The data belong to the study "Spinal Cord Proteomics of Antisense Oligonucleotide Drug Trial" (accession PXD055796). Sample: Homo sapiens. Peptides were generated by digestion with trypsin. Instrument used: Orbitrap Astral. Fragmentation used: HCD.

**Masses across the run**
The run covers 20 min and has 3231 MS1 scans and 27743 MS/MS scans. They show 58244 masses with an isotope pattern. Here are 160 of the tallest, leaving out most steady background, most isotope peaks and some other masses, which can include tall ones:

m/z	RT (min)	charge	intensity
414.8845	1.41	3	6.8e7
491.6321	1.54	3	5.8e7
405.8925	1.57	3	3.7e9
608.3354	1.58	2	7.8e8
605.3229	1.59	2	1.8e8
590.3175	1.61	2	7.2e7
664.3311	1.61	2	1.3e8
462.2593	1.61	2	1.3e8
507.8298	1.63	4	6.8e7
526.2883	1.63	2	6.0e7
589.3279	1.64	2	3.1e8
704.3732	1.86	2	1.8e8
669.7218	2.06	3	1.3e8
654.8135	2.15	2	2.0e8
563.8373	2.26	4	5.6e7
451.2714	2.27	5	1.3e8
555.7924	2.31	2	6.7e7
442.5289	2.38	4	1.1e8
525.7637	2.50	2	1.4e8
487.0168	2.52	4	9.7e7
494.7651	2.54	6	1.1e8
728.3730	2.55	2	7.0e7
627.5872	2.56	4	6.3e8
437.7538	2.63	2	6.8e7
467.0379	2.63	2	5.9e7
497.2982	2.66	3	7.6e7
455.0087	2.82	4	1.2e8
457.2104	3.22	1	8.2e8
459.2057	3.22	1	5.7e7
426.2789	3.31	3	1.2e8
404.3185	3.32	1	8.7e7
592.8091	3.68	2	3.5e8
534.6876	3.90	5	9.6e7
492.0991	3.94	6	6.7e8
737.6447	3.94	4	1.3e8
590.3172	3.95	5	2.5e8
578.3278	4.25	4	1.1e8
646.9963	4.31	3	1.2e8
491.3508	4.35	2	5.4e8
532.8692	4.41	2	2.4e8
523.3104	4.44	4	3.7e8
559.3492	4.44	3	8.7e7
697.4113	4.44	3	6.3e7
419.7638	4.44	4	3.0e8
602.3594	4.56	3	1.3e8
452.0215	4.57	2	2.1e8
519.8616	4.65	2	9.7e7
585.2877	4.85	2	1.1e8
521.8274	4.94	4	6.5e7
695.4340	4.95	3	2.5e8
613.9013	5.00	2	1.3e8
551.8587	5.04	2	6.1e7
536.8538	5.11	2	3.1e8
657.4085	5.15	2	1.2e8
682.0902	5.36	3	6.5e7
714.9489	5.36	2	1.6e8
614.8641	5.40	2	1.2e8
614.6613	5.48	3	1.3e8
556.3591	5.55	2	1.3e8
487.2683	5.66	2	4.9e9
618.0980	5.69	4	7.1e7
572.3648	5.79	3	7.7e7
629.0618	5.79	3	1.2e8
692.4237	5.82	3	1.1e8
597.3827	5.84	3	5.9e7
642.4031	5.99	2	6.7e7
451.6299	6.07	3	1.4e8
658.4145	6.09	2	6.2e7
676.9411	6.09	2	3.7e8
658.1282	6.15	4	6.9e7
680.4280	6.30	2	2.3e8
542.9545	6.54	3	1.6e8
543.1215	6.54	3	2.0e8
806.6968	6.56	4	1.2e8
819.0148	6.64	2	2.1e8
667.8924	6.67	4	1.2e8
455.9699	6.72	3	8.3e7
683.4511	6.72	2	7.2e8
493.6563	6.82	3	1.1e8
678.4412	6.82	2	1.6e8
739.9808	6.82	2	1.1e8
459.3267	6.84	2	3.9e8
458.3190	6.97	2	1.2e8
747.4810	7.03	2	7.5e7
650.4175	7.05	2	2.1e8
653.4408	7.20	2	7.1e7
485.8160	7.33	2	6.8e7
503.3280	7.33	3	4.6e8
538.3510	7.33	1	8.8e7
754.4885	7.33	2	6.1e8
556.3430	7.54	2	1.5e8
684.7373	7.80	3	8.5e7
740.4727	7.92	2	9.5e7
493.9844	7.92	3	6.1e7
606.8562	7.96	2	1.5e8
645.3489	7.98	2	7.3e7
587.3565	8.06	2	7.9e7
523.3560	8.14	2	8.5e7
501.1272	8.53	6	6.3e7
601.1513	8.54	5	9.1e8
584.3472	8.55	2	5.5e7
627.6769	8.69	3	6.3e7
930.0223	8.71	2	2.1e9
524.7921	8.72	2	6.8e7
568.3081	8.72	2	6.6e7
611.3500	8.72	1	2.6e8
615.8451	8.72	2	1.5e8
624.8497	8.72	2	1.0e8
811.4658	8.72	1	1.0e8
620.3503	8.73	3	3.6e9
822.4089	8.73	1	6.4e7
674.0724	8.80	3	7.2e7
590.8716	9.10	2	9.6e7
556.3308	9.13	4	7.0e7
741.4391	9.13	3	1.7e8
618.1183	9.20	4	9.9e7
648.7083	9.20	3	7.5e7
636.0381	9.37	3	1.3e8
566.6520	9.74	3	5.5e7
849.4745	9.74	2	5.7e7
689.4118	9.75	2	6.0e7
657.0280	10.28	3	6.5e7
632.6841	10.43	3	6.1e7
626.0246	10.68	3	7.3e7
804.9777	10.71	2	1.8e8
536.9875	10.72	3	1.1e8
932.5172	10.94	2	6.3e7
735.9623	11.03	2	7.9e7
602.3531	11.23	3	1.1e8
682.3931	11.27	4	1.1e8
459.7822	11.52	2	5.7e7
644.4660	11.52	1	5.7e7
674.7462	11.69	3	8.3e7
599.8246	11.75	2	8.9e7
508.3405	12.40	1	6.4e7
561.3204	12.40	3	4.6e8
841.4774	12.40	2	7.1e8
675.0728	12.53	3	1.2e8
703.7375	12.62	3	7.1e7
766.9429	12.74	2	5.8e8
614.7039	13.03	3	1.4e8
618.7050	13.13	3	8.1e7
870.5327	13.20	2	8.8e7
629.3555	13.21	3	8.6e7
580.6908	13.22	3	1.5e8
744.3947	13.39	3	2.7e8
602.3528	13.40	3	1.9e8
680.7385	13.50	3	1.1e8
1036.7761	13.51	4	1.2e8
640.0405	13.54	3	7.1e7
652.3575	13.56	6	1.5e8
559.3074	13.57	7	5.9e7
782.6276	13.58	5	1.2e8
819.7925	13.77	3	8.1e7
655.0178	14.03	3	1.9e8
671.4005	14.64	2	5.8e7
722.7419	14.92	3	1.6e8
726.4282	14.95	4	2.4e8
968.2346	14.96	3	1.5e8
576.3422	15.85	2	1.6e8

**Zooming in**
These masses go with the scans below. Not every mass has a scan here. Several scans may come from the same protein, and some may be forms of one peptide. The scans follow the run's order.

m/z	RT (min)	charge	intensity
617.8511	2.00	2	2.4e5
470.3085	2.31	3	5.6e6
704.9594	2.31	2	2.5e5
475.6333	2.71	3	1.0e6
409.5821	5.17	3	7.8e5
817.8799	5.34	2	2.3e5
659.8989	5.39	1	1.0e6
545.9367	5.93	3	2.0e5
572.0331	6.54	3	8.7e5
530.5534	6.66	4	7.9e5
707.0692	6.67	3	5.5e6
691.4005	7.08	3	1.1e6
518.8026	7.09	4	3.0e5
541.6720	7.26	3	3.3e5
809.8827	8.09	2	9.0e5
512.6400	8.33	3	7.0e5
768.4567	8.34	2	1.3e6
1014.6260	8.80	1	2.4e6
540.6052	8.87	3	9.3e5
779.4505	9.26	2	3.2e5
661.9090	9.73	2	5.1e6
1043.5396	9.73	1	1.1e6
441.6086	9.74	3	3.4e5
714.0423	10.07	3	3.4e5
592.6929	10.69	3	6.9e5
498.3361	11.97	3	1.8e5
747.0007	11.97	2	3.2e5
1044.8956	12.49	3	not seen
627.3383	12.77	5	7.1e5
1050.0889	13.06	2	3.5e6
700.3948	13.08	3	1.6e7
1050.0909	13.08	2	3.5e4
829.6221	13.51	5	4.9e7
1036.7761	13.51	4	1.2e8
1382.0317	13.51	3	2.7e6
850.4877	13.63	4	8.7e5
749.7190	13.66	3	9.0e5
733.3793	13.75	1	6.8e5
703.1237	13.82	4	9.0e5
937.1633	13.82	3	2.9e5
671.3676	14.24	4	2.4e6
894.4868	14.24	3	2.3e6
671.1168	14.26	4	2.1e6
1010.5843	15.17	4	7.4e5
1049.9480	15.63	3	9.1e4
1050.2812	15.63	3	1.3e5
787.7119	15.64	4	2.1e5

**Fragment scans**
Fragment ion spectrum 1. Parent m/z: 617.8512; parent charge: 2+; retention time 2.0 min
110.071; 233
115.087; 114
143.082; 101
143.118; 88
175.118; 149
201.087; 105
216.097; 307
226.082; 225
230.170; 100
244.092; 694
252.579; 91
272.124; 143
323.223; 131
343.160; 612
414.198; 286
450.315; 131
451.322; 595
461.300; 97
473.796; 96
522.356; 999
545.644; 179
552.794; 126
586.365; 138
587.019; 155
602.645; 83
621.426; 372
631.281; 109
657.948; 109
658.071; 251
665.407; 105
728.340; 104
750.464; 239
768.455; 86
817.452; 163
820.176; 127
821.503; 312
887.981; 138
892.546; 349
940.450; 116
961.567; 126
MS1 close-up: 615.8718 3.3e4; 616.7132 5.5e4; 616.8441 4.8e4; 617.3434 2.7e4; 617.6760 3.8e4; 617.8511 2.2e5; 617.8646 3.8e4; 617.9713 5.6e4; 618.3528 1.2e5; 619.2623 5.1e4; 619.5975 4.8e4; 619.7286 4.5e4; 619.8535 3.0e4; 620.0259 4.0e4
Best candidate: NEVAAEVAK(+304.21)
Est. probability: 99%
Peak labels:
| m/z | ion |
|---|---|
| 115.087 | AA-CO internal |
| 143.082 | AA internal |
| 201.087 | AE internal |
| 216.097 | a2 |
| 226.082 | b2-H2O |
| 244.092 | b2 |
| 272.124 | AAE internal |
| 343.160 | b3 |
| 414.198 | b4 |
| 451.322 | y1 |
| 522.356 | y2 |
| 621.426 | y3 |
| 750.464 | y4 |
| 821.503 | y5 |
| 892.546 | y6 |

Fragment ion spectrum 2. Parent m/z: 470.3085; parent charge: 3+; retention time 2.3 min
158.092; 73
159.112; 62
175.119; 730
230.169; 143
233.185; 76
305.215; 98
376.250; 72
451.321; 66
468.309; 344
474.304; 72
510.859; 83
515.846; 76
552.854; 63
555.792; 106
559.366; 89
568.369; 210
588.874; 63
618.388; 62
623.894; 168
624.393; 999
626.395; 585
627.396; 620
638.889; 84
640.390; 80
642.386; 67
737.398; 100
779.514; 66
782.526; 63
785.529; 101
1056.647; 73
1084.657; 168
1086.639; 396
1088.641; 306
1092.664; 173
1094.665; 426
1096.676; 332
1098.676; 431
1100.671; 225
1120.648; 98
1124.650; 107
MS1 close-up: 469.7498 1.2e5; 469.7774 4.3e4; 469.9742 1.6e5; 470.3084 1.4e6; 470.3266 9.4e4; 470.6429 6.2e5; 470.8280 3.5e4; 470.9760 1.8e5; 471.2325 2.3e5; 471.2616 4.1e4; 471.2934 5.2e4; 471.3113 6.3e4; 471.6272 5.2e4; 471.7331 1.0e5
Best candidate: (+304.21)-PK(+304.21)TISVR
Est. probability: 90%
Peak labels:
| m/z | ion |
|---|---|
| 158.092 | y1-NH3 |
| 175.119 | y1 |
| 305.215 | intact tag |
| 468.309 | b3(2+) |
| 474.304 | y4 |
| 515.846 | b4-H2O(2+) |
| 559.366 | b5-H2O(2+) |
| 568.369 | b5(2+) |

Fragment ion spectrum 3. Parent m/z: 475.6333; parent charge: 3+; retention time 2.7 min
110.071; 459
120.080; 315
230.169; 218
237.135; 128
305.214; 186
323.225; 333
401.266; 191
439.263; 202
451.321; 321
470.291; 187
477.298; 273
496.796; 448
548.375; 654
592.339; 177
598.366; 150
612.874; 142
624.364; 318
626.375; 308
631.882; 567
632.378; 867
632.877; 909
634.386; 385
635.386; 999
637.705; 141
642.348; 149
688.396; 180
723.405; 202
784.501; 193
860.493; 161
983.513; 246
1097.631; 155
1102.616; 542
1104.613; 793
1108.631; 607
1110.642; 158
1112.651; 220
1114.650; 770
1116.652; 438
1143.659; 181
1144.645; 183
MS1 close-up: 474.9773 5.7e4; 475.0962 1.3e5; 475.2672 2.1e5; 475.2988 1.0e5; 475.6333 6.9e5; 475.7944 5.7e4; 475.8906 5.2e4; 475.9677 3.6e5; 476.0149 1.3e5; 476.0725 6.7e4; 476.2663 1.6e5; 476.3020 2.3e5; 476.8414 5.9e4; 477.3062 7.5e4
Best candidate: (+304.21)-ATFPRPK(+304.21)
Est. probability: 95%
Peak labels:
| m/z | ion |
|---|---|
| 120.080 | immonium F |
| 305.214 | intact tag |
| 401.266 | y4(2+) |
| 439.263 | b5(2+) |
| 451.321 | y1 |
| 477.298 | b2 |
| 548.375 | y2 |
| 624.364 | b3 |
| 784.501 | y4-NH3 |
| 860.493 | b5-NH3 |

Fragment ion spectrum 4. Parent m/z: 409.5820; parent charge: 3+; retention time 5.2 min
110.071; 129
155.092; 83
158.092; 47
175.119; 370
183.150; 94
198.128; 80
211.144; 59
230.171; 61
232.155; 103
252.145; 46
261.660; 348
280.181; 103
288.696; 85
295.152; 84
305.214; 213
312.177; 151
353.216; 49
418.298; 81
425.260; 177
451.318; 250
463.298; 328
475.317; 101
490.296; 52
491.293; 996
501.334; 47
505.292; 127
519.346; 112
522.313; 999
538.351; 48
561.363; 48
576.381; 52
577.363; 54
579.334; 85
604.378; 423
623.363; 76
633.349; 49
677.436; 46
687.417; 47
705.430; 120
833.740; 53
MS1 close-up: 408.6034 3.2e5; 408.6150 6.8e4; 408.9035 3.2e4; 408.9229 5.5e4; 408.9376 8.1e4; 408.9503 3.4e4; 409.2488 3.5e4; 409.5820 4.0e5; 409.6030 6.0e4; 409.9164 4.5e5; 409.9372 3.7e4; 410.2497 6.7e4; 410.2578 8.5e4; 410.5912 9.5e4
Best candidate: (+304.21)-WLTPLHR
Est. probability: 99%
Peak labels:
| m/z | ion |
|---|---|
| 110.071 | immonium H |
| 158.092 | y1-NH3 |
| 175.119 | y1 |
| 183.150 | PL-CO internal |
| 211.144 | PL internal |
| 261.660 | y4(2+) |
| 295.152 | y2-NH3 |
| 305.214 | intact tag |
| 312.177 | y2 |
| 425.260 | y3 |
| 463.298 | a1 |
| 491.293 | b1 |
| 505.292 | y4-NH3 |
| 522.313 | y4 |
| 576.381 | a2 |
| 604.378 | b2 |
| 623.363 | y5 |
| 677.436 | a3 |
| 687.417 | b3-H2O |
| 705.430 | b3 |

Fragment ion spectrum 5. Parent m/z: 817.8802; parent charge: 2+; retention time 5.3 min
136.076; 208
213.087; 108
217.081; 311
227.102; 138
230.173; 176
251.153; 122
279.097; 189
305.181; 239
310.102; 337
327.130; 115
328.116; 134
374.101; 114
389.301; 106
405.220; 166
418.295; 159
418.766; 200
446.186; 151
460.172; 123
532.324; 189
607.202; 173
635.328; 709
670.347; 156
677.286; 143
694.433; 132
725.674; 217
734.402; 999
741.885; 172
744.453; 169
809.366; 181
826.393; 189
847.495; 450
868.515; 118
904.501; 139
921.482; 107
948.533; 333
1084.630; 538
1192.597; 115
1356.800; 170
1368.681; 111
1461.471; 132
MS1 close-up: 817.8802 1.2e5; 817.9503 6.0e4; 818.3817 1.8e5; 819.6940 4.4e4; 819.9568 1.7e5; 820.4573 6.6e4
Best candidate: (+304.21)-QDSVITDEM(+15.99)NY
Est. probability: 98%
Peak labels:
| m/z | ion |
|---|---|
| 136.076 | immonium Y |
| 279.097 | y2-NH3 |
| 635.328 | b3 |
| 734.402 | b4 |
| 809.366 | precursor-NH3(2+) |
| 847.495 | b5 |
| 948.533 | b6 |
| 1192.597 | b8 |

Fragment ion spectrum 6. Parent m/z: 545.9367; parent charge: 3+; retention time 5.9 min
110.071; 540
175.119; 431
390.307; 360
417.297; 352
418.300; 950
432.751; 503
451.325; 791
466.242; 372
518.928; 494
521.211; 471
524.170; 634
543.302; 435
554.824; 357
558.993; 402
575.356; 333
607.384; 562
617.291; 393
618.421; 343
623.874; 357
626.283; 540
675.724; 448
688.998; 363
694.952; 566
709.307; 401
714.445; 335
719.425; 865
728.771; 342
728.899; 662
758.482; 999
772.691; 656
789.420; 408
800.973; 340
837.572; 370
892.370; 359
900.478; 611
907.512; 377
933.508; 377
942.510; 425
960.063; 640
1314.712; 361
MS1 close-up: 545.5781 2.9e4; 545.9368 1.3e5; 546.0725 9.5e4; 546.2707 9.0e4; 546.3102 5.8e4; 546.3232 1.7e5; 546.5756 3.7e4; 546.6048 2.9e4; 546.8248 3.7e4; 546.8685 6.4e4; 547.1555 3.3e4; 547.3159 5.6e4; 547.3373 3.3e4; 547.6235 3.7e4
Best candidate: (+304.21)-LLSNM(+15.99)MC(+57.02)QYR
Est. probability: 65%
Lower-ranked matches: (+304.21)-LLSNMM(+15.99)C(+57.02)QYR (prob. 30%)
These differ only in where the modification sits.
Peak labels (top candidate):
| m/z | ion |
|---|---|
| 175.119 | y1 |
| 390.307 | a1 |
| 418.300 | b1 |
| 466.242 | y3 |
| 618.421 | b3 |
| 626.283 | y4 |
| 714.445 | b4-H2O |

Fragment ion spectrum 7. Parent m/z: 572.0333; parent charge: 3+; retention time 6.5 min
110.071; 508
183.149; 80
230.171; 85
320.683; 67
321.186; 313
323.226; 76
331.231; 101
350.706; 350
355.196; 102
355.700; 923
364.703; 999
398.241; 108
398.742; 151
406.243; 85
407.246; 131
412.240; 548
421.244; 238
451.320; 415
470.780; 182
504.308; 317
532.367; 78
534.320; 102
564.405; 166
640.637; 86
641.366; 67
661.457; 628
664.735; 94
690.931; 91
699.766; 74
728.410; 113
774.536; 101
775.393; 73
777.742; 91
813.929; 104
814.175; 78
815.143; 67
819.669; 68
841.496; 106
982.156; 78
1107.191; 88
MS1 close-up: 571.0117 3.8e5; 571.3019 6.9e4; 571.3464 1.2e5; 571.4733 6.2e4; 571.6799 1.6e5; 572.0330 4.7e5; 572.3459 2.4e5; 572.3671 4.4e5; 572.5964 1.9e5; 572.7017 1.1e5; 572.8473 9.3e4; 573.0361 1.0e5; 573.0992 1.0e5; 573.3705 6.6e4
Best candidate: (+304.21)-AQHSIVLPLK(+304.21)
Est. probability: 99%
Peak labels:
| m/z | ion |
|---|---|
| 110.071 | immonium H |
| 321.186 | b3(2+) |
| 331.231 | y3(2+) |
| 355.700 | b4-H2O(2+) |
| 364.703 | b4(2+) |
| 412.240 | b5-H2O(2+) |
| 421.244 | b5(2+) |
| 451.320 | y1 |
| 470.780 | b6(2+) |
| 504.308 | b2 |
| 564.405 | y2 |
| 641.366 | b3 |
| 661.457 | y3 |
| 728.410 | b4 |
| 774.536 | y4 |
| 841.496 | b5 |

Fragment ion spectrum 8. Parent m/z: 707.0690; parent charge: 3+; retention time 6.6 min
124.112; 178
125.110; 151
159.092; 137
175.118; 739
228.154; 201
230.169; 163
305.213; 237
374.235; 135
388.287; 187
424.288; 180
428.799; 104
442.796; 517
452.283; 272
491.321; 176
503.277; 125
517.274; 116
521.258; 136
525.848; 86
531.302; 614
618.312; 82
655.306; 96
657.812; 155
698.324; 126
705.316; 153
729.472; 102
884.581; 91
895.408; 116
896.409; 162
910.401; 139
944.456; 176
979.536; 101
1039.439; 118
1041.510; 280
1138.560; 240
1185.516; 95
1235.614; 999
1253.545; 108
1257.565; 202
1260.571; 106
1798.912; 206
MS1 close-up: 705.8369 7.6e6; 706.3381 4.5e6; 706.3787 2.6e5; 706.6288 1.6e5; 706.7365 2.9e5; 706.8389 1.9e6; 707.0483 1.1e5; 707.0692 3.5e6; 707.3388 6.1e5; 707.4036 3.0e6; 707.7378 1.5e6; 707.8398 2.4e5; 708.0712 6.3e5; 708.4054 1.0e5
Best candidate: (+304.21)-FK(+304.21)PPPPNSDIGWR
Est. probability: 99%
Peak labels:
| m/z | ion |
|---|---|
| 159.092 | immonium W |
| 175.118 | y1 |
| 305.213 | intact tag |
| 424.288 | a1 |
| 442.796 | b2(2+) |
| 452.283 | b1 |
| 491.321 | b3(2+) |
| 521.258 | y9(2+) |
| 531.302 | y4 |
| 618.312 | y11(2+) |
| 884.581 | b2 |
| 944.456 | y8 |
| 1041.510 | y9 |
| 1138.560 | y10 |
| 1235.614 | y11 |

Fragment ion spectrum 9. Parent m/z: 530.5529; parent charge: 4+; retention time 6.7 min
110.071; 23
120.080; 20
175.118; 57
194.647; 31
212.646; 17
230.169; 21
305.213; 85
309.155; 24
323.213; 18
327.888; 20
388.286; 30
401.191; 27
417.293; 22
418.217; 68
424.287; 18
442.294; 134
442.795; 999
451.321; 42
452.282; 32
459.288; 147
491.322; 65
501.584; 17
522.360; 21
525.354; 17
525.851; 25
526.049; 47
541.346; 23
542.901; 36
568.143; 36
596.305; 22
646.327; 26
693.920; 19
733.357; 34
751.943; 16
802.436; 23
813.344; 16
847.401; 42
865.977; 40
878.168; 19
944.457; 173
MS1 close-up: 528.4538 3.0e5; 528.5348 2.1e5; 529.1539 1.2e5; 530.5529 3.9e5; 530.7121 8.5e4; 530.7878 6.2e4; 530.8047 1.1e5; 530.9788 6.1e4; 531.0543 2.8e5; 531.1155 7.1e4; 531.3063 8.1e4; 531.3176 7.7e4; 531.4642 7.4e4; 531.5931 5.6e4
Same neutral mass as scan 8, at another charge and at about the same time. The peaks in common include scan 8's b1, b2(2+), b3(2+), y1 and y8.
Best candidate: (+304.21)-FK(+304.21)PPPPNSDIGWR
Est. probability: 99%
Peak labels:
| m/z | ion |
|---|---|
| 120.080 | immonium F |
| 175.118 | y1 |
| 305.213 | intact tag |
| 309.155 | PPN internal |
| 401.191 | y3-NH3 |
| 418.217 | y3 |
| 424.287 | a1 |
| 442.795 | b2(2+) |
| 452.282 | b1 |
| 491.322 | b3(2+) |
| 526.049 | precursor-H2O(4+) |
| 646.327 | y5 |
| 693.920 | b7(2+) |
| 733.357 | y6 |
| 847.401 | y7 |
| 944.457 | y8 |

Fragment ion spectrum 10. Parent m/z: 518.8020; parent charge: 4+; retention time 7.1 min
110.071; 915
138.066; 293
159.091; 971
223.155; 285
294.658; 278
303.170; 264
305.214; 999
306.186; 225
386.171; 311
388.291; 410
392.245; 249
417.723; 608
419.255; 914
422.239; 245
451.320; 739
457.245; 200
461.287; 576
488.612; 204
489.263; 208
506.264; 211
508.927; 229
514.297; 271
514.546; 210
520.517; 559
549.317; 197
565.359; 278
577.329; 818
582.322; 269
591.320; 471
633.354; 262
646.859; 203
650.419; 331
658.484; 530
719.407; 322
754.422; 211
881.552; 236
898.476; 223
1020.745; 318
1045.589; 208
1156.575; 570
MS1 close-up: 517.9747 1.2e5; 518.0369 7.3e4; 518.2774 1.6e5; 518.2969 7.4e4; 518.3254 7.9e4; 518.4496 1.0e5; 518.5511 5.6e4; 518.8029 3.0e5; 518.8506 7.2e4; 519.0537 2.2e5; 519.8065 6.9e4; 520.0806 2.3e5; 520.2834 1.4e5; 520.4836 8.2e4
Best candidate: (+304.21)-NWQTPLHIAAANK(+304.21)
Est. probability: 90%
Peak labels:
| m/z | ion |
|---|---|
| 110.071 | immonium H |
| 159.091 | immonium W |
| 305.214 | intact tag |
| 419.255 | b1 |
| 451.320 | y1 |
| 461.287 | PLHI internal |
| 514.297 | precursor-H2O(4+) |
| 514.546 | precursor-NH3(4+) |
| 565.359 | y2 |
| 582.322 | b7-H2O(2+) |
| 591.320 | b7(2+) |
| 754.422 | b11(2+) |

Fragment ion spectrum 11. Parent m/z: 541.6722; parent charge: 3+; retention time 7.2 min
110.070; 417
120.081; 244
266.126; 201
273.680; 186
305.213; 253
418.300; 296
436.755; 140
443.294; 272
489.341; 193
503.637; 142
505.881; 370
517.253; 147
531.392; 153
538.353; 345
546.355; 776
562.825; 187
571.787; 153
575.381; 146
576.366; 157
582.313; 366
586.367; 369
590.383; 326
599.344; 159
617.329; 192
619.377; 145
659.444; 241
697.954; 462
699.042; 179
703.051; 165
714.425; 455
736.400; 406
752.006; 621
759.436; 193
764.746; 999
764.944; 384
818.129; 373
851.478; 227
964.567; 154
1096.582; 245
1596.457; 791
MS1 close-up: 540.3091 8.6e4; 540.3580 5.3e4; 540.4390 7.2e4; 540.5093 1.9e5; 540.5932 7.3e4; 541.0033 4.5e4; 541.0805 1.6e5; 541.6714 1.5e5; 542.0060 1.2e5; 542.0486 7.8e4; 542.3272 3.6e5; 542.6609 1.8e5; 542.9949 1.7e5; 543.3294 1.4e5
Best candidate: (+304.21)-LQILHQGQLLR
Est. probability: 99%
Peak labels:
| m/z | ion |
|---|---|
| 110.070 | immonium H |
| 305.213 | intact tag |
| 418.300 | b1 |
| 546.355 | b2 |
| 586.367 | y5 |
| 659.444 | b3 |
| 714.425 | y6 |
| 851.478 | y7 |
| 964.567 | y8 |

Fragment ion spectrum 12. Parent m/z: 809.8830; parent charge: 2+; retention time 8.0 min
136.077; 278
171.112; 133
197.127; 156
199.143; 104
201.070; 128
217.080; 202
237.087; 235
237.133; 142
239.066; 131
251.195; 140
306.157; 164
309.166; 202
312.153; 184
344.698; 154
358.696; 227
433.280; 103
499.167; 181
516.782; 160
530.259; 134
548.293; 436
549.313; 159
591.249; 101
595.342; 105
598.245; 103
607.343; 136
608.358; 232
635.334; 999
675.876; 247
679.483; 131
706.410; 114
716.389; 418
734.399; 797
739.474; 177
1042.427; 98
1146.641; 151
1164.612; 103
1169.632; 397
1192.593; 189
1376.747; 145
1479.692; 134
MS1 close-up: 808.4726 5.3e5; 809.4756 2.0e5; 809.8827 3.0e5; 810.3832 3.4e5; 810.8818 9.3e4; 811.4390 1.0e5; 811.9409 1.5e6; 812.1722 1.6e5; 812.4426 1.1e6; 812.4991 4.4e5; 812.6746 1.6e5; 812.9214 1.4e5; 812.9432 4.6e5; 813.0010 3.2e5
Compared with scan 5, this peptide measures about 15.99 Da lighter. Recurring here: scan 5's b3, b4 and b8.
Best candidate: (+304.21)-QDSVITDEMNY
Est. probability: 95%
Peak labels:
| m/z | ion |
|---|---|
| 136.077 | immonium Y |
| 433.280 | b1 |
| 548.293 | b2 |
| 607.343 | a3 |
| 635.334 | b3 |
| 716.389 | b4-H2O |
| 734.399 | b4 |
| 1164.612 | a8 |
| 1192.593 | b8 |

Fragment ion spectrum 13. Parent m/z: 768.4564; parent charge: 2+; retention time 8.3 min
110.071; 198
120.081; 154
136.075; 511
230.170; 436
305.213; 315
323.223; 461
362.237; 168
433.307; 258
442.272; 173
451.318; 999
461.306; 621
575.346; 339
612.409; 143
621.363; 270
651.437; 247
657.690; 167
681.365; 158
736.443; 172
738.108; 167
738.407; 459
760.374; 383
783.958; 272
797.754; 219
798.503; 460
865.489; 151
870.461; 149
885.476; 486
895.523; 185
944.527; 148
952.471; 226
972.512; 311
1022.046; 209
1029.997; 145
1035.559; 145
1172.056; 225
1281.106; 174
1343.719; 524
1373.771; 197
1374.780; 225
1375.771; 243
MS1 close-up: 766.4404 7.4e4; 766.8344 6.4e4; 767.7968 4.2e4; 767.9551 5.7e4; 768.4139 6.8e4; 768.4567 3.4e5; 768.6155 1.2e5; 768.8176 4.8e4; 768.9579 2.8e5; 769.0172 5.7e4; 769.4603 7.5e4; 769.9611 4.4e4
Best candidate: (+304.21)-GVNYFSIK(+304.21)
Est. probability: 99%
Peak labels:
| m/z | ion |
|---|---|
| 120.081 | immonium F |
| 136.075 | immonium Y |
| 305.213 | intact tag |
| 362.237 | b1 |
| 433.307 | a2 |
| 451.318 | y1 |
| 461.306 | b2 |
| 575.346 | b3 |
| 651.437 | y3 |
| 738.407 | b4 |
| 798.503 | y4 |
| 885.476 | b5 |
| 944.527 | y5-NH3 |
| 972.512 | b6 |

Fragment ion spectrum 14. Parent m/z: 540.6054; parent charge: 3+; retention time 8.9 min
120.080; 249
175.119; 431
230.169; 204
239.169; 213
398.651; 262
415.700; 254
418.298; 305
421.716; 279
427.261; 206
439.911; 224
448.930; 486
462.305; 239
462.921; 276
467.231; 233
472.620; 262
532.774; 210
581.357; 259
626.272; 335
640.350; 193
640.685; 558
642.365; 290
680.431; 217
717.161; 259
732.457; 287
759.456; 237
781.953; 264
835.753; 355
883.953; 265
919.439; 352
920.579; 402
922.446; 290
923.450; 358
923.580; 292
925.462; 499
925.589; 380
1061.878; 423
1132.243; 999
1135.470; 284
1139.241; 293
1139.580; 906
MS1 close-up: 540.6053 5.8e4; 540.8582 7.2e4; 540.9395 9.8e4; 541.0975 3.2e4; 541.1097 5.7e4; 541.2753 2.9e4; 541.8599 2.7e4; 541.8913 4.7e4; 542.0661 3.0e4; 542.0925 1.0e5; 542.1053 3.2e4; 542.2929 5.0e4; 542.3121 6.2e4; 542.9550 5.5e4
Best candidate: (+304.21)-LLSNMMC(+57.02)QYR
Est. probability: 90%
Peak labels:
| m/z | ion |
|---|---|
| 175.119 | y1 |
| 418.298 | b1 |
| 626.272 | y4 |
| 732.457 | b4 |

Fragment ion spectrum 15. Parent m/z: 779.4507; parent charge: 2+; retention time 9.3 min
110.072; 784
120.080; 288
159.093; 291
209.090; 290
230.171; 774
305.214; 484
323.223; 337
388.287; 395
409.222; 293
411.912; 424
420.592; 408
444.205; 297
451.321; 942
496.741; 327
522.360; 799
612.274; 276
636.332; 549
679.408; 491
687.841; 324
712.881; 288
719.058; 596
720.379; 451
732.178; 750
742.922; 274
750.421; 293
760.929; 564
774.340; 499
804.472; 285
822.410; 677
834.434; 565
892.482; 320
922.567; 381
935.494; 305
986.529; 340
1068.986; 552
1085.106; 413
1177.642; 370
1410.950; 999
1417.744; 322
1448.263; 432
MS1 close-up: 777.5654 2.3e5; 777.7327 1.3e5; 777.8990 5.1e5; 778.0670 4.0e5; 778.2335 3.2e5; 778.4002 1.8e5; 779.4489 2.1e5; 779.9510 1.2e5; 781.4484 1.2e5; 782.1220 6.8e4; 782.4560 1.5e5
Best candidate: (+304.21)-AMEWITAK(+304.21)
Est. probability: 98%
Peak labels:
| m/z | ion |
|---|---|
| 159.093 | immonium W |
| 305.214 | intact tag |
| 451.321 | y1 |
| 522.360 | y2 |
| 636.332 | b3 |
| 822.410 | b4 |
| 922.567 | y5 |
| 935.494 | b5 |

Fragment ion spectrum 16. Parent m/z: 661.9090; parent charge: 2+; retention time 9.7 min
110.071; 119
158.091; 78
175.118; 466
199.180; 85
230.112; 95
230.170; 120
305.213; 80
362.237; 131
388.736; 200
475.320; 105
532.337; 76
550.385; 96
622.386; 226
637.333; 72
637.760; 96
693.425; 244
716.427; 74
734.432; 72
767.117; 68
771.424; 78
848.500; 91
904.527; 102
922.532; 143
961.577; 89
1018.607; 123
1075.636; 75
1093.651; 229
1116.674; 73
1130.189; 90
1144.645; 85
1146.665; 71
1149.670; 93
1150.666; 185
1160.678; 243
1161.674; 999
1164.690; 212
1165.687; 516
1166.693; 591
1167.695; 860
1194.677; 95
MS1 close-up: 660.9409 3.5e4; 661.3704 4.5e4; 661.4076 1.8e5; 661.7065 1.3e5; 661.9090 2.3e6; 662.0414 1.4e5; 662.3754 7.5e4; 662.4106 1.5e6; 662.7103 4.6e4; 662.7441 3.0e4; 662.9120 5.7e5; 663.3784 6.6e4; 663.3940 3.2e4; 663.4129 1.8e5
Best candidate: (+304.21)-GLFATQLIR
Est. probability: 99%
Peak labels:
| m/z | ion |
|---|---|
| 158.091 | y1-NH3 |
| 175.118 | y1 |
| 305.213 | intact tag |
| 362.237 | b1 |
| 475.320 | b2 |
| 622.386 | b3 |
| 693.425 | b4 |
| 848.500 | y7 |
| 904.527 | b6-H2O |
| 922.532 | b6 |
| 961.577 | y8 |

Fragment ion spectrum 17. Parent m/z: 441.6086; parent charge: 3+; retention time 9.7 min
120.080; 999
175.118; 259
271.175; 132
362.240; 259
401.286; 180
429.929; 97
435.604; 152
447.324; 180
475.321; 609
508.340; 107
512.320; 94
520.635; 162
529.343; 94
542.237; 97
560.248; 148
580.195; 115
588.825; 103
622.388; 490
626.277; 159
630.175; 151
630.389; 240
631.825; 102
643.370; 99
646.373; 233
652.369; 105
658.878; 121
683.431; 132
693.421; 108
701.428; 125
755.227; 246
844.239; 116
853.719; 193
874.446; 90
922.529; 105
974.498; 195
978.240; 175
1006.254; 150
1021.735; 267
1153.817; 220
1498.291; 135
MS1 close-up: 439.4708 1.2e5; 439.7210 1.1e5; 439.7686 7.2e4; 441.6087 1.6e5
The same neutral mass as scan 16, in a different charge state and at about the same time. The peaks in common include that scan's b1, b2, b3, b4, b6 and y1.
Best candidate: (+304.21)-GLFATQLIR
Est. probability: 99%
Peak labels:
| m/z | ion |
|---|---|
| 120.080 | immonium F |
| 175.118 | y1 |
| 271.175 | y2-NH3 |
| 362.240 | b1 |
| 401.286 | y3 |
| 435.604 | precursor-H2O(3+) |
| 447.324 | a2 |
| 475.321 | b2 |
| 512.320 | y4-NH3 |
| 529.343 | y4 |
| 622.388 | b3 |
| 630.389 | y5 |
| 693.421 | b4 |
| 701.428 | y6 |
| 922.529 | b6 |

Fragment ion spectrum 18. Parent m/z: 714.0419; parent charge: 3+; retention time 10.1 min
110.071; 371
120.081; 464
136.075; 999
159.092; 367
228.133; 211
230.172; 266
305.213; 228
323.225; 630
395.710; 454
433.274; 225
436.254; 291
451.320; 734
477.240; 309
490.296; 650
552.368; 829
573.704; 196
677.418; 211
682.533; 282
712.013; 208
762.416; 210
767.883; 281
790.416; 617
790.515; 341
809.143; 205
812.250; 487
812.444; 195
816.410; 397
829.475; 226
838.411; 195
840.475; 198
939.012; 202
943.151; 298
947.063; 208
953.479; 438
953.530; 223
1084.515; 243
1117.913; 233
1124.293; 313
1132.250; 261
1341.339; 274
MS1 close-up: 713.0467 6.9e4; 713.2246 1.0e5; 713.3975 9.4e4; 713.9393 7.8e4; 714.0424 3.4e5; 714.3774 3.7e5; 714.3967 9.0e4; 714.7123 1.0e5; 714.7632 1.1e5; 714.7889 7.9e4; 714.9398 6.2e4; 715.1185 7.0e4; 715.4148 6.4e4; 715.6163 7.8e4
Best candidate: (+304.21)-NAWNYMLNNYTK(+304.21)
Est. probability: 99%
Peak labels:
| m/z | ion |
|---|---|
| 136.075 | immonium Y |
| 159.092 | immonium W |
| 305.213 | intact tag |
| 451.320 | y1 |
| 490.296 | b2 |
| 552.368 | y2 |
| 790.416 | b4 |
| 812.444 | y4-NH3 |
| 829.475 | y4 |
| 953.479 | b5 |
| 1084.515 | b6 |

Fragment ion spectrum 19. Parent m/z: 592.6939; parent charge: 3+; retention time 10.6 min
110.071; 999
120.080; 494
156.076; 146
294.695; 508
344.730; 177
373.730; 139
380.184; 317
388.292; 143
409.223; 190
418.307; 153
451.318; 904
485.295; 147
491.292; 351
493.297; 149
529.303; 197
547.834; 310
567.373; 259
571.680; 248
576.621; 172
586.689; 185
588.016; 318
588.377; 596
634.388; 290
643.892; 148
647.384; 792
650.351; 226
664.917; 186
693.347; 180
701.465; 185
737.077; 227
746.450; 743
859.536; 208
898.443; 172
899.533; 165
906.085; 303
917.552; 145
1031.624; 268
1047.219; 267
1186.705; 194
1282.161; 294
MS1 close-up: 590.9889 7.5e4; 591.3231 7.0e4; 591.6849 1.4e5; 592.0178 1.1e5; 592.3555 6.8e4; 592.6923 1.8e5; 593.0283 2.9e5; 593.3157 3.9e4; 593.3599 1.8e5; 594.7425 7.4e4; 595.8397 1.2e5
Best candidate: (+304.21)-WVGVLSELHK(+304.21)
Est. probability: 99%
Peak labels:
| m/z | ion |
|---|---|
| 110.071 | immonium H |
| 294.695 | y2(2+) |
| 451.318 | y1 |
| 491.292 | b1 |
| 586.689 | precursor-H2O(3+) |
| 588.377 | y2 |
| 634.388 | y9-H2O(2+) |
| 647.384 | b3 |
| 701.465 | y3 |
| 746.450 | b4 |
| 859.536 | b5 |
| 899.533 | y5-H2O |
| 917.552 | y5 |
| 1186.705 | y8 |

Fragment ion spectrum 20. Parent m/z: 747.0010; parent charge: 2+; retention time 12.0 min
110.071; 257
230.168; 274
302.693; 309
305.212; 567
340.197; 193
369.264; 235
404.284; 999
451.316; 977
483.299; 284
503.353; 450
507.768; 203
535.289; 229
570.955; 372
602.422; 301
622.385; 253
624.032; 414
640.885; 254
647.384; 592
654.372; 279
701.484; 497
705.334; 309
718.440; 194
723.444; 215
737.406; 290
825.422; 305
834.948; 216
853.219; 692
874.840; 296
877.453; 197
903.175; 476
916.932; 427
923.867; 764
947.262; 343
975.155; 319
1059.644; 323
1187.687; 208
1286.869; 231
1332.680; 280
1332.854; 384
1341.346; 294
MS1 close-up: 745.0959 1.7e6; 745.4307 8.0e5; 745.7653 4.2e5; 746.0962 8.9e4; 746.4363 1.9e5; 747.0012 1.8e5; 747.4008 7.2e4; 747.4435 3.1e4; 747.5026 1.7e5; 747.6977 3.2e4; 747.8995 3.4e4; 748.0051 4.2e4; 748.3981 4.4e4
Best candidate: (+304.21)-VVVVILDK(+304.21)
Est. probability: 98%
Peak labels:
| m/z | ion |
|---|---|
| 404.284 | b1 |
| 451.316 | y1 |
| 503.353 | b2 |
| 602.422 | b3 |
| 701.484 | b4 |

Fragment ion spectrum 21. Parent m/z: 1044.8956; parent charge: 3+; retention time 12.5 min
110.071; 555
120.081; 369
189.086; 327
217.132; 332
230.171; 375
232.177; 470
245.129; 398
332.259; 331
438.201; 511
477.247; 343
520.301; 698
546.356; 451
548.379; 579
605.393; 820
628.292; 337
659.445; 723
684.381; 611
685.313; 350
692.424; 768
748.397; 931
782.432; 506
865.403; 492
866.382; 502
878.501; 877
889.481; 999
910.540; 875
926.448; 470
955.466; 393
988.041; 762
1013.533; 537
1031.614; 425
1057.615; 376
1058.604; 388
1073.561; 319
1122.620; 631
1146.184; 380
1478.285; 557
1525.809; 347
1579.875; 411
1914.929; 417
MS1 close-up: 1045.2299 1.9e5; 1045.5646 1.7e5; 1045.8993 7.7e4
Best candidate: (+304.21)-QLLHNFPPDQLTSSGAPFWSGPK(+304.21)
Est. probability: 90%
Peak labels:
| m/z | ion |
|---|---|
| 110.071 | immonium H |
| 120.081 | immonium F |
| 189.086 | TS internal |
| 217.132 | FP-CO internal |
| 245.129 | FP internal |
| 438.201 | PPDQ internal |
| 520.301 | b6-H2O(2+) |
| 546.356 | b2 |
| 548.379 | y2 |
| 605.393 | y3 |
| 659.445 | b3 |
| 692.424 | y4 |
| 878.501 | y5 |
| 889.481 | b13-H2O(2+) |
| 910.540 | b5 |
| 1057.615 | b6 |
| 1122.620 | y7 |
| 1525.809 | y12 |

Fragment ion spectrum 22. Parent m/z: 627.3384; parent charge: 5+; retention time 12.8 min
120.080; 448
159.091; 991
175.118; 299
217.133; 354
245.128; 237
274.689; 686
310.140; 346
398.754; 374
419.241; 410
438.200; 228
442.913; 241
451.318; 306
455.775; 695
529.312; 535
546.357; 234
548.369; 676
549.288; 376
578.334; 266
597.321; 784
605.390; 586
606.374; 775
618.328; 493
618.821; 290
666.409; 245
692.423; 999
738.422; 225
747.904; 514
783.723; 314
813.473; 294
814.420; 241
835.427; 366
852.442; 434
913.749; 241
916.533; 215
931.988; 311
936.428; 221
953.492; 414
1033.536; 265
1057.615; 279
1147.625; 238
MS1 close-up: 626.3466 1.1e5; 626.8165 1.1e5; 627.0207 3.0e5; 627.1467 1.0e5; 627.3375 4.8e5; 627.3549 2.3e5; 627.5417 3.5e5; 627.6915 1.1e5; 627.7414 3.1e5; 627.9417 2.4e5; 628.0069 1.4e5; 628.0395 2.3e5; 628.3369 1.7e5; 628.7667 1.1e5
Same neutral mass as scan 21, at another charge and at about the same time. Recurring here: that scan's b2, b6, y2, y3 and y4.
Best candidate: (+304.21)-QLLHNFPPDQLTSSGAPFWSGPK(+304.21)
Est. probability: 90%
Peak labels:
| m/z | ion |
|---|---|
| 120.080 | immonium F |
| 159.091 | immonium W |
| 217.133 | FP-CO internal |
| 245.128 | FP internal |
| 274.689 | y2(2+) |
| 310.140 | PPD internal |
| 398.754 | b4(2+) |
| 438.200 | PPDQ internal |
| 451.318 | y1 |
| 455.775 | b5(2+) |
| 529.312 | b6(2+) |
| 546.357 | b2 |
| 548.369 | y2 |
| 605.390 | y3 |
| 692.423 | y4 |
| 747.904 | b10(2+) |
| 1057.615 | b6 |
Further peaks fit a co-eluting peptide: (+304.21)-STLMDTLFNTK(+304.21), charge 3, m/z 627.02; its peaks: b3 606.374, y3 666.409, y4 813.473, b5 852.442, b6 953.492

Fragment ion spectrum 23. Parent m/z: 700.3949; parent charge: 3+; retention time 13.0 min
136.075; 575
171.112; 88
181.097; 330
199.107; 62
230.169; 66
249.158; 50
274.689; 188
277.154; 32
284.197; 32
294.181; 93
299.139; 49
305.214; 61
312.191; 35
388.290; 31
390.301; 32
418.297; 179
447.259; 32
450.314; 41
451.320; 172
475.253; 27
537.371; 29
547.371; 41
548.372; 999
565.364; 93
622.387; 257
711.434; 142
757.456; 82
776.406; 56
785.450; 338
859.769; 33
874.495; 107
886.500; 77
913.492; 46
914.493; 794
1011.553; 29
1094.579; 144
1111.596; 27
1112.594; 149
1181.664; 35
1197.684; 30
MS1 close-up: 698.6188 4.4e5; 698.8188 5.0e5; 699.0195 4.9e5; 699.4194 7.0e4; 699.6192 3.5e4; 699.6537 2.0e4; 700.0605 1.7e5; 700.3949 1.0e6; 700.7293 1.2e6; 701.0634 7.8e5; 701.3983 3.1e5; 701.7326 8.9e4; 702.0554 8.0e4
Best candidate: (+304.21)-LFGYEPTIYYPK(+304.21)
Est. probability: 99%
Peak labels:
| m/z | ion |
|---|---|
| 136.075 | immonium Y |
| 171.112 | PT-CO internal |
| 181.097 | PT-H2O internal |
| 199.107 | PT internal |
| 249.158 | IY-CO internal |
| 274.689 | y2(2+) |
| 277.154 | IY internal |
| 294.181 | PTI-H2O internal |
| 305.214 | intact tag |
| 312.191 | PTI internal |
| 390.301 | a1 |
| 418.297 | b1 |
| 451.320 | y1 |
| 475.253 | PTIY internal |
| 537.371 | a2 |
| 548.372 | y2 |
| 565.364 | b2 |
| 622.387 | b3 |
| 711.434 | y3 |
| 757.456 | a4 |
| 785.450 | b4 |
| 874.495 | y4 |
| 886.500 | a5 |
| 914.493 | b5 |
| 1011.553 | b6 |
| 1094.579 | b7-H2O |
| 1112.594 | b7 |

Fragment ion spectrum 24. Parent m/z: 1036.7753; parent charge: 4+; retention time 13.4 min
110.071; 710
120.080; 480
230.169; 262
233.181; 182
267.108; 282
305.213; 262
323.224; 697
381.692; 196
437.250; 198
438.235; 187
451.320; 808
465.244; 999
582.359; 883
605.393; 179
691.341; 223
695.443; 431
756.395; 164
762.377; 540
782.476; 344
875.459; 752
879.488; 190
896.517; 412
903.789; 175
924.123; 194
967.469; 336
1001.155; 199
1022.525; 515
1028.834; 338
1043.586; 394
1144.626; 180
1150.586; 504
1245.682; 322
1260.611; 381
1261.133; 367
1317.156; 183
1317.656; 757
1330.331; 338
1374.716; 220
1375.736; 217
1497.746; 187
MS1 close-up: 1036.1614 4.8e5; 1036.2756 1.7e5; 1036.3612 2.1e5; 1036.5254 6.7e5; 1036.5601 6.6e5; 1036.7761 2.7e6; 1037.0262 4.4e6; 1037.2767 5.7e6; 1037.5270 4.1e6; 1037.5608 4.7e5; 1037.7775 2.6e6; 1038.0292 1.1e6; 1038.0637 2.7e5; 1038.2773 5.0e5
Best candidate: (+304.21)-FRC(+57.02)PEALFQPSFLGMESC(+57.02)GIHETTFNSIMK(+304.21) at M+1
Est. probability: 90%
Peak labels:
| m/z | ion |
|---|---|
| 110.071 | immonium H |
| 120.080 | immonium F |
| 305.213 | intact tag |
| 451.320 | y1 |
| 582.359 | y2 |
| 695.443 | y3 |
| 756.395 | y10(2+) |
| 782.476 | y4 |
| 879.488 | y5-NH3 |
| 896.517 | y5 |
| 1043.586 | y6 |
| 1144.626 | y7 |
| 1245.682 | y8 |
| 1374.716 | y9 |

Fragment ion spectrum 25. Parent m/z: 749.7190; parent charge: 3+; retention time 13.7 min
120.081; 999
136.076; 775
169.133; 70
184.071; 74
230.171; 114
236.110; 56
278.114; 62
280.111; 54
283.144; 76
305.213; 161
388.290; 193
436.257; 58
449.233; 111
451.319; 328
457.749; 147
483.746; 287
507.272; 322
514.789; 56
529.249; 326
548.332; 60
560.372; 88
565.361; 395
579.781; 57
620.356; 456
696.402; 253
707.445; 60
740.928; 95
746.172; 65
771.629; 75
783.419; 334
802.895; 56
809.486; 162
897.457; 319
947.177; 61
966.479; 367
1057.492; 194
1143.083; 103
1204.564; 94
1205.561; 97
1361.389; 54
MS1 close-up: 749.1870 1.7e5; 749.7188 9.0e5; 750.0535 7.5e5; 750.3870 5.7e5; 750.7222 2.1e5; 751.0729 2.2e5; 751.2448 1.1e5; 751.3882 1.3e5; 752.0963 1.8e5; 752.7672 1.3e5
Best candidate: (+304.21)-SDLYNC(+57.02)FYAIMNK(+304.21)
Est. probability: 99%
Peak labels:
| m/z | ion |
|---|---|
| 120.081 | immonium F |
| 136.076 | immonium Y |
| 278.114 | YN internal |
| 305.213 | intact tag |
| 451.319 | y1 |
| 507.272 | b2 |
| 548.332 | y2-NH3 |
| 565.361 | y2 |
| 620.356 | b3 |
| 696.402 | y3 |
| 783.419 | b4 |
| 809.486 | y4 |
| 897.457 | b5 |
| 1057.492 | b6 |
| 1204.564 | b7 |
| 1205.561 | b7 13C |

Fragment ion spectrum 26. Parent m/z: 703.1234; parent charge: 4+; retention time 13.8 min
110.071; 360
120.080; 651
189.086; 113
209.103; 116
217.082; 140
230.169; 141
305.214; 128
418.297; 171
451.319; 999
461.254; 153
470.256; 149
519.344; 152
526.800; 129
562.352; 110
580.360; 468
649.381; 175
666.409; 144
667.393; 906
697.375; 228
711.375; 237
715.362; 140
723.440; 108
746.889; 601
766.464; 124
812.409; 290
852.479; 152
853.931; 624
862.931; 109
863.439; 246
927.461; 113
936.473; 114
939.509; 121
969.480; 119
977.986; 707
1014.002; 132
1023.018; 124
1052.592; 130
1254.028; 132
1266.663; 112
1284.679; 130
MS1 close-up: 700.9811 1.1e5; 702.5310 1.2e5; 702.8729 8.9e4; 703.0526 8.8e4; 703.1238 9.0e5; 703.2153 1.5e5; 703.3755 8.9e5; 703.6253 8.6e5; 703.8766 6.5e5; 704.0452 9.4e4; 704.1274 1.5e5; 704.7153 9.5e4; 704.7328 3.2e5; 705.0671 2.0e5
Best candidate: (+304.21)-LTFGESLMTHAMTFTAVSEK(+304.21)
Est. probability: 99%
Peak labels:
| m/z | ion |
|---|---|
| 110.071 | immonium H |
| 120.080 | immonium F |
| 189.086 | ES-CO internal |
| 209.103 | HA internal |
| 217.082 | ES internal |
| 305.214 | intact tag |
| 418.297 | b1 |
| 451.319 | y1 |
| 519.344 | b2 |
| 562.352 | y2-H2O |
| 580.360 | y2 |
| 649.381 | y3-H2O |
| 666.409 | b3 |
| 667.393 | y3 |
| 711.375 | b10(2+) |
| 715.362 | y17(3+) |
| 723.440 | b4 |
| 746.889 | b11(2+) |
| 766.464 | y4 |
| 812.409 | b12(2+) |
| 852.479 | b5 |
| 853.931 | b13-H2O(2+) |
| 862.931 | b13(2+) |
| 927.461 | b14-H2O(2+) |
| 936.473 | b14(2+) |
| 939.509 | b6 |
| 977.986 | b15-H2O(2+) |
| 1052.592 | b7 |
| 1266.663 | b9-H2O |
| 1284.679 | b9 |

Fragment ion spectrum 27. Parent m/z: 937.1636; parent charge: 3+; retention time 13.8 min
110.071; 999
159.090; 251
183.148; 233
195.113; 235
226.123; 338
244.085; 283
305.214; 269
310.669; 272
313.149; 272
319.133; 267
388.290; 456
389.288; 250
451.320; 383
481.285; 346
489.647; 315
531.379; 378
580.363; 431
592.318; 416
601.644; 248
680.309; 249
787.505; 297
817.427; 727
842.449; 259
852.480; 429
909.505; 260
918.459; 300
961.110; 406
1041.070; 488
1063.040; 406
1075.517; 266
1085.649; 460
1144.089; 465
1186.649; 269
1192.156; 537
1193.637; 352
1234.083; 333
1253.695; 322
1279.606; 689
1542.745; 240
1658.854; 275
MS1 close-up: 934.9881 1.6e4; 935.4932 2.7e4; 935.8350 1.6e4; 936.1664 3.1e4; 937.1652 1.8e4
The same neutral mass as scan 26, at another charge and at about the same time. The peaks in common include scan 26's b5, y1 and y2.
Best candidate: (+304.21)-LTFGESLMTHAMTFTAVSEK(+304.21)
Est. probability: 60%
Peak labels:
| m/z | ion |
|---|---|
| 110.071 | immonium H |
| 305.214 | intact tag |
| 451.320 | y1 |
| 580.363 | y2 |
| 852.480 | b5 |
| 1063.040 | b17-H2O(2+) |
| 1186.649 | y8 |

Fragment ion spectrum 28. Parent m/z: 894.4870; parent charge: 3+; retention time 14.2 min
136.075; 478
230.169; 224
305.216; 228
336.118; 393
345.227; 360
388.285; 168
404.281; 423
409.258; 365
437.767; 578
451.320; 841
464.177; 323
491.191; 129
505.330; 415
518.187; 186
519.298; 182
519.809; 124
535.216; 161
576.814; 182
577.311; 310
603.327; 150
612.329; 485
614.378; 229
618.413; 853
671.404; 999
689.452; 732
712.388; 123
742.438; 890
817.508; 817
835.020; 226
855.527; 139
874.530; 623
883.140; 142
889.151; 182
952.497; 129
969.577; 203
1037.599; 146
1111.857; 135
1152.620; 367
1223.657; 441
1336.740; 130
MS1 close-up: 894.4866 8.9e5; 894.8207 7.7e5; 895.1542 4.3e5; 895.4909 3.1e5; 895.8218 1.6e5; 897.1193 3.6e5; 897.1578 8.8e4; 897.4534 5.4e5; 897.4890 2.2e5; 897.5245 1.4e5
Best candidate: (+304.21)-VTIAQGYDALSSMANIAGYK(+304.21)
Est. probability: 99%
Peak labels:
| m/z | ion |
|---|---|
| 136.075 | immonium Y |
| 305.216 | intact tag |
| 336.118 | GYD internal |
| 404.281 | b1 |
| 451.320 | y1 |
| 464.177 | QGYD internal |
| 505.330 | b2 |
| 614.378 | y2 |
| 618.413 | b3 |
| 671.404 | y3 |
| 689.452 | b4 |
| 742.438 | y4 |
| 817.508 | b5 |
| 855.527 | y5 |
| 874.530 | b6 |
| 969.577 | y6 |
| 1037.599 | b7 |
| 1152.620 | b8 |
| 1223.657 | b9 |
| 1336.740 | b10 |

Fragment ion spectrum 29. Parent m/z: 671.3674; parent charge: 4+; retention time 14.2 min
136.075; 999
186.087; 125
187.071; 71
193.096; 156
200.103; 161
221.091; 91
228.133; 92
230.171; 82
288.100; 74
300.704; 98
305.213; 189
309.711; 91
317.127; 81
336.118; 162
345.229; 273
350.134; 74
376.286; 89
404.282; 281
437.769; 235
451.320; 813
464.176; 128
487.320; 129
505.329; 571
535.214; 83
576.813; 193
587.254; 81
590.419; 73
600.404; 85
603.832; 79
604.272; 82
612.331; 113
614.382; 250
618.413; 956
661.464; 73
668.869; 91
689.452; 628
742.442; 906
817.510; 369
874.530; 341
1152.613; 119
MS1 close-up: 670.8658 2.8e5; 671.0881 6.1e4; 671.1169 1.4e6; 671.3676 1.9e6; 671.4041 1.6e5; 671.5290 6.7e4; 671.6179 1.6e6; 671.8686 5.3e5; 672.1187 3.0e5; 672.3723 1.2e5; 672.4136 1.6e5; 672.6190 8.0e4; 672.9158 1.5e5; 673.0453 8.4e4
Best candidate: (+304.21)-VTIAQGYDALSSMANIAGYK(+304.21) at M+1
Est. probability: 99%
Peak labels:
| m/z | ion |
|---|---|
| 136.075 | immonium Y |
| 186.087 | QG internal |
| 187.071 | DA internal |
| 193.096 | GY-CO internal |
| 200.103 | AQ internal |
| 221.091 | GY internal |
| 228.133 | NI internal |
| 305.213 | intact tag |
| 317.127 | MAN internal |
| 336.118 | GYD internal |
| 350.134 | YDA internal |
| 376.286 | a1 |
| 404.282 | b1 |
| 451.320 | y1 |
| 464.176 | QGYD internal |
| 487.320 | b2-H2O |
| 505.329 | b2 |
| 590.419 | a3 |
| 600.404 | b3-H2O |
| 614.382 | y2 |
| 618.413 | b3 |
| 689.452 | b4 |
| 742.442 | y4 |
| 817.510 | b5 |
| 874.530 | b6 |
| 1152.613 | b8 |

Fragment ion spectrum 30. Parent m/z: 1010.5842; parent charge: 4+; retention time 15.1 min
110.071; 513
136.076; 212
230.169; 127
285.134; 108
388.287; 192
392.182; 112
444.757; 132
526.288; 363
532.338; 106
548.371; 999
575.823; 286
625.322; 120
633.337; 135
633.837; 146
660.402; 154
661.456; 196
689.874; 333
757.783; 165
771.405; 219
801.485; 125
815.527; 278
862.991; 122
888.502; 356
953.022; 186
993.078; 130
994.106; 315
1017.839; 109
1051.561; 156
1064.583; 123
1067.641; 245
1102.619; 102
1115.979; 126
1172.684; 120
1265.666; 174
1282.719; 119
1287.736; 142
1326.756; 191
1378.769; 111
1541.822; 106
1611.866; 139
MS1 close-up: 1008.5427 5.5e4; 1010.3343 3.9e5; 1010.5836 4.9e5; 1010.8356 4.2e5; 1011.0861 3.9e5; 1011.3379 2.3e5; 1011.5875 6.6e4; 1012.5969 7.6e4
Best candidate: (+304.21)-NLQLDYVDLYLIHFPVSVK(+304.21)PGEEVIPK(+304.21) at M+1
Est. probability: 99%
Peak labels:
| m/z | ion |
|---|---|
| 110.071 | immonium H |
| 136.076 | immonium Y |
| 285.134 | HF internal |
| 392.182 | LDY internal |
| 532.338 | b2 |
| 548.371 | y2 |
| 625.322 | PGEEVI internal |
| 660.402 | b3 |
| 661.456 | y3 |
| 757.783 | y15(3+) |
| 815.527 | PVSVK(+304.21) internal |
| 888.502 | b5 |
| 953.022 | b13(2+) |
| 994.106 | y13(2+) |
| 1051.561 | b6 |
| 1067.641 | y14(2+) |
| 1172.684 | y8 |
| 1265.666 | b8 |
| 1378.769 | b9 |
| 1541.822 | b10 |

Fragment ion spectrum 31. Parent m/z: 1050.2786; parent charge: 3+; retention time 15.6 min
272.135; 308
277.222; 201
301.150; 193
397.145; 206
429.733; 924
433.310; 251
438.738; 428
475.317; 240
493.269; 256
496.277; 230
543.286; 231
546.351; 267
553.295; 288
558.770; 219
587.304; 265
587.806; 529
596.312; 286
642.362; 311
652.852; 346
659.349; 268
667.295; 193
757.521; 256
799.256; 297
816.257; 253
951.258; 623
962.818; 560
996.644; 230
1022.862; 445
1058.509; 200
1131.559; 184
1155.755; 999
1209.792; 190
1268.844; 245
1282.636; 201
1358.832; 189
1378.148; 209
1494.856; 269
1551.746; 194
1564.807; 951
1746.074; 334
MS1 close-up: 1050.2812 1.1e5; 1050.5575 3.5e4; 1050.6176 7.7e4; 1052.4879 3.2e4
Best candidate: (+304.21)-GLAENSLDSLVFESLIPK(+304.21)PILQR at M+1
Est. probability: 60%
Peak labels:
| m/z | ion |
|---|---|
| 475.317 | b2 |
| 546.351 | b3 |
| 1155.755 | y7 |
| 1268.844 | y8 |

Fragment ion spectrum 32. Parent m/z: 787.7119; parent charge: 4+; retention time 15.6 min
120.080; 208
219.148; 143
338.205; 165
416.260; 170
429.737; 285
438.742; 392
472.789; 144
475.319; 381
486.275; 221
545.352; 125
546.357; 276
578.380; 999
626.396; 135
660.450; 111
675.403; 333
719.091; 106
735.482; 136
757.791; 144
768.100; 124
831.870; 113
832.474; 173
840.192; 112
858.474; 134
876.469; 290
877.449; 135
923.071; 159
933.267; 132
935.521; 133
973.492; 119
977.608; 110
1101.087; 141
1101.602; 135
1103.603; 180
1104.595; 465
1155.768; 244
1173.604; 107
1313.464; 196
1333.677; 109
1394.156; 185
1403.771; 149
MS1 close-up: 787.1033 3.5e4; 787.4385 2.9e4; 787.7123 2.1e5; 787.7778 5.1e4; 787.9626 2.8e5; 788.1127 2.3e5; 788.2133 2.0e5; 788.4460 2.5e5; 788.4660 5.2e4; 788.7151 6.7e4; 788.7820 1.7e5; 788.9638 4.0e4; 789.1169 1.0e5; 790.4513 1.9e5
Best candidate: (+304.21)-GLAENSLDSLVFESLIPK(+304.21)PILQR
Est. probability: 90%
Peak labels:
| m/z | ion |
|---|---|
| 120.080 | immonium F |
| 416.260 | y3 |
| 475.319 | b2 |
| 546.357 | b3 |
| 578.380 | y7(2+) |
| 626.396 | y5 |
| 675.403 | b4 |
| 858.474 | b6-H2O |
| 876.469 | b6 |
| 1104.595 | b8 |
| 1155.768 | y7 |
| 1173.604 | b9-H2O |
| 1403.771 | b11 |

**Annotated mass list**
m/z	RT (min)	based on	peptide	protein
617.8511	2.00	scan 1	NEVAAEVAK(+304.21)	MARS1
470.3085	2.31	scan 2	(+304.21)-PK(+304.21)TISVR	MSN
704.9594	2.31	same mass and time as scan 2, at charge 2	(+304.21)-PK(+304.21)TISVR	MSN
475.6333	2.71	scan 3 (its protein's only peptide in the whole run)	(+304.21)-ATFPRPK(+304.21)	PLEKHA7 (rests on one peptide)
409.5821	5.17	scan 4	(+304.21)-WLTPLHR	ANKRD28 (or a close relative)
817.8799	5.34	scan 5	(+304.21)-QDSVITDEM(+15.99)NY	GCLC
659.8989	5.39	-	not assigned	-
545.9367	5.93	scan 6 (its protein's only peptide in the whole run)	(+304.21)-LLSNM(+15.99)MC(+57.02)QYR (site uncertain)	PSMB8 (rests on one peptide)
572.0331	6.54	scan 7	(+304.21)-AQHSIVLPLK(+304.21)	SEC31A
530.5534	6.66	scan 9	(+304.21)-FK(+304.21)PPPPNSDIGWR	GCLC
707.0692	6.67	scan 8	(+304.21)-FK(+304.21)PPPPNSDIGWR	GCLC
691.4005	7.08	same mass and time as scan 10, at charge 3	(+304.21)-NWQTPLHIAAANK(+304.21)	ANKRD28
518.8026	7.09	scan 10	(+304.21)-NWQTPLHIAAANK(+304.21)	ANKRD28
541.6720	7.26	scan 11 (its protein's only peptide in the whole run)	(+304.21)-LQILHQGQLLR	CHRD (rests on one peptide)
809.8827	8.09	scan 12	(+304.21)-QDSVITDEMNY	GCLC
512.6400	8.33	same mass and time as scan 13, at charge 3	(+304.21)-GVNYFSIK(+304.21)	MSN
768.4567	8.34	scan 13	(+304.21)-GVNYFSIK(+304.21)	MSN
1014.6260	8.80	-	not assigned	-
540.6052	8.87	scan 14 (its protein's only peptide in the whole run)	(+304.21)-LLSNMMC(+57.02)QYR	PSMB8 (rests on one peptide)
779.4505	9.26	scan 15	(+304.21)-AMEWITAK(+304.21)	PFKP
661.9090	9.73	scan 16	(+304.21)-GLFATQLIR	SMYD5
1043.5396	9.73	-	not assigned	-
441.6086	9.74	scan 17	(+304.21)-GLFATQLIR	SMYD5
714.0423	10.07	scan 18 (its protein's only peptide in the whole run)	(+304.21)-NAWNYMLNNYTK(+304.21)	MSMO1 (rests on one peptide)
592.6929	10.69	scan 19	(+304.21)-WVGVLSELHK(+304.21)	CDC42BPA
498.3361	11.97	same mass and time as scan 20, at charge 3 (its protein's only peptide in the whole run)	(+304.21)-VVVVILDK(+304.21)	MAD2L2 (rests on one peptide)
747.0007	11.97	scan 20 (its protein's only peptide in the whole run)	(+304.21)-VVVVILDK(+304.21)	MAD2L2 (rests on one peptide)
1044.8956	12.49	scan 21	(+304.21)-QLLHNFPPDQLTSSGAPFWSGPK(+304.21)	UBA1
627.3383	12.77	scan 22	(+304.21)-QLLHNFPPDQLTSSGAPFWSGPK(+304.21)	UBA1
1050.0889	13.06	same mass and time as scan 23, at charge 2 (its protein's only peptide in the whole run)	(+304.21)-LFGYEPTIYYPK(+304.21)	NAXE (rests on one peptide)
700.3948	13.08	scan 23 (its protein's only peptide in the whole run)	(+304.21)-LFGYEPTIYYPK(+304.21)	NAXE (rests on one peptide)
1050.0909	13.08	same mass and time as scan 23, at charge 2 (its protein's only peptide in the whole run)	(+304.21)-LFGYEPTIYYPK(+304.21)	NAXE (rests on one peptide)
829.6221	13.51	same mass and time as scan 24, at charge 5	(+304.21)-FRC(+57.02)PEALFQPSFLGMESC(+57.02)GIHETTFNSIMK(+304.21) at M+1	ACTG1 (or a close relative)
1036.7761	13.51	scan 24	(+304.21)-FRC(+57.02)PEALFQPSFLGMESC(+57.02)GIHETTFNSIMK(+304.21) at M+1	ACTG1 (or a close relative)
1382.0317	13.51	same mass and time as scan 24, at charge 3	(+304.21)-FRC(+57.02)PEALFQPSFLGMESC(+57.02)GIHETTFNSIMK(+304.21) at M+1	ACTG1 (or a close relative)
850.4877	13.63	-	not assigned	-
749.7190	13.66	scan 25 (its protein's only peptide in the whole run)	(+304.21)-SDLYNC(+57.02)FYAIMNK(+304.21)	TBC1D23 (rests on one peptide)
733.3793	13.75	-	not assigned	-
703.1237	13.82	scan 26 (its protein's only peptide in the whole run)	(+304.21)-LTFGESLMTHAMTFTAVSEK(+304.21)	BLMH (rests on one peptide)
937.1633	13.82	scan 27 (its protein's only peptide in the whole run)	(+304.21)-LTFGESLMTHAMTFTAVSEK(+304.21) (uncertain)	BLMH, if the peptide is right (rests on one peptide)
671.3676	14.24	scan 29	(+304.21)-VTIAQGYDALSSMANIAGYK(+304.21) at M+1	NNT
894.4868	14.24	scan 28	(+304.21)-VTIAQGYDALSSMANIAGYK(+304.21)	NNT
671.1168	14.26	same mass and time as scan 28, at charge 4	(+304.21)-VTIAQGYDALSSMANIAGYK(+304.21)	NNT
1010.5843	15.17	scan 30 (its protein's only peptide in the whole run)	(+304.21)-NLQLDYVDLYLIHFPVSVK(+304.21)PGEEVIPK(+304.21) at M+1	AKR1C1 (or a close relative) (rests on one peptide)
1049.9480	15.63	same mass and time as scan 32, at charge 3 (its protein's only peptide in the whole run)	(+304.21)-GLAENSLDSLVFESLIPK(+304.21)PILQR	NAV2 (rests on one peptide)
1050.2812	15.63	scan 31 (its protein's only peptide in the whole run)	(+304.21)-GLAENSLDSLVFESLIPK(+304.21)PILQR at M+1 (uncertain)	NAV2, if the peptide is right (rests on one peptide)
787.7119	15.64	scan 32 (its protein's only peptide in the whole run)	(+304.21)-GLAENSLDSLVFESLIPK(+304.21)PILQR	NAV2 (rests on one peptide)

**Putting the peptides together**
- Scans 2 and 13: 2 peptides of Moesin (MSN, P26038). These scans cover residues 2-8 and 202-209 of its 577 residues.
- Scans 4 and 10: 2 peptides of Serine/threonine-protein phosphatase 6 regulatory ankyrin repeat subunit A (ANKRD28, O15084). These scans cover residues 74-80 and 106-118 of its 1053 residues. 1 of the peptides could also come from a close relative.
- Scans 5, 8, 9 and 12: 2 peptides of Glutamate--cysteine ligase catalytic subunit (GCLC, P48506). These scans cover residues 411-423 and 589-599 of its 637 residues.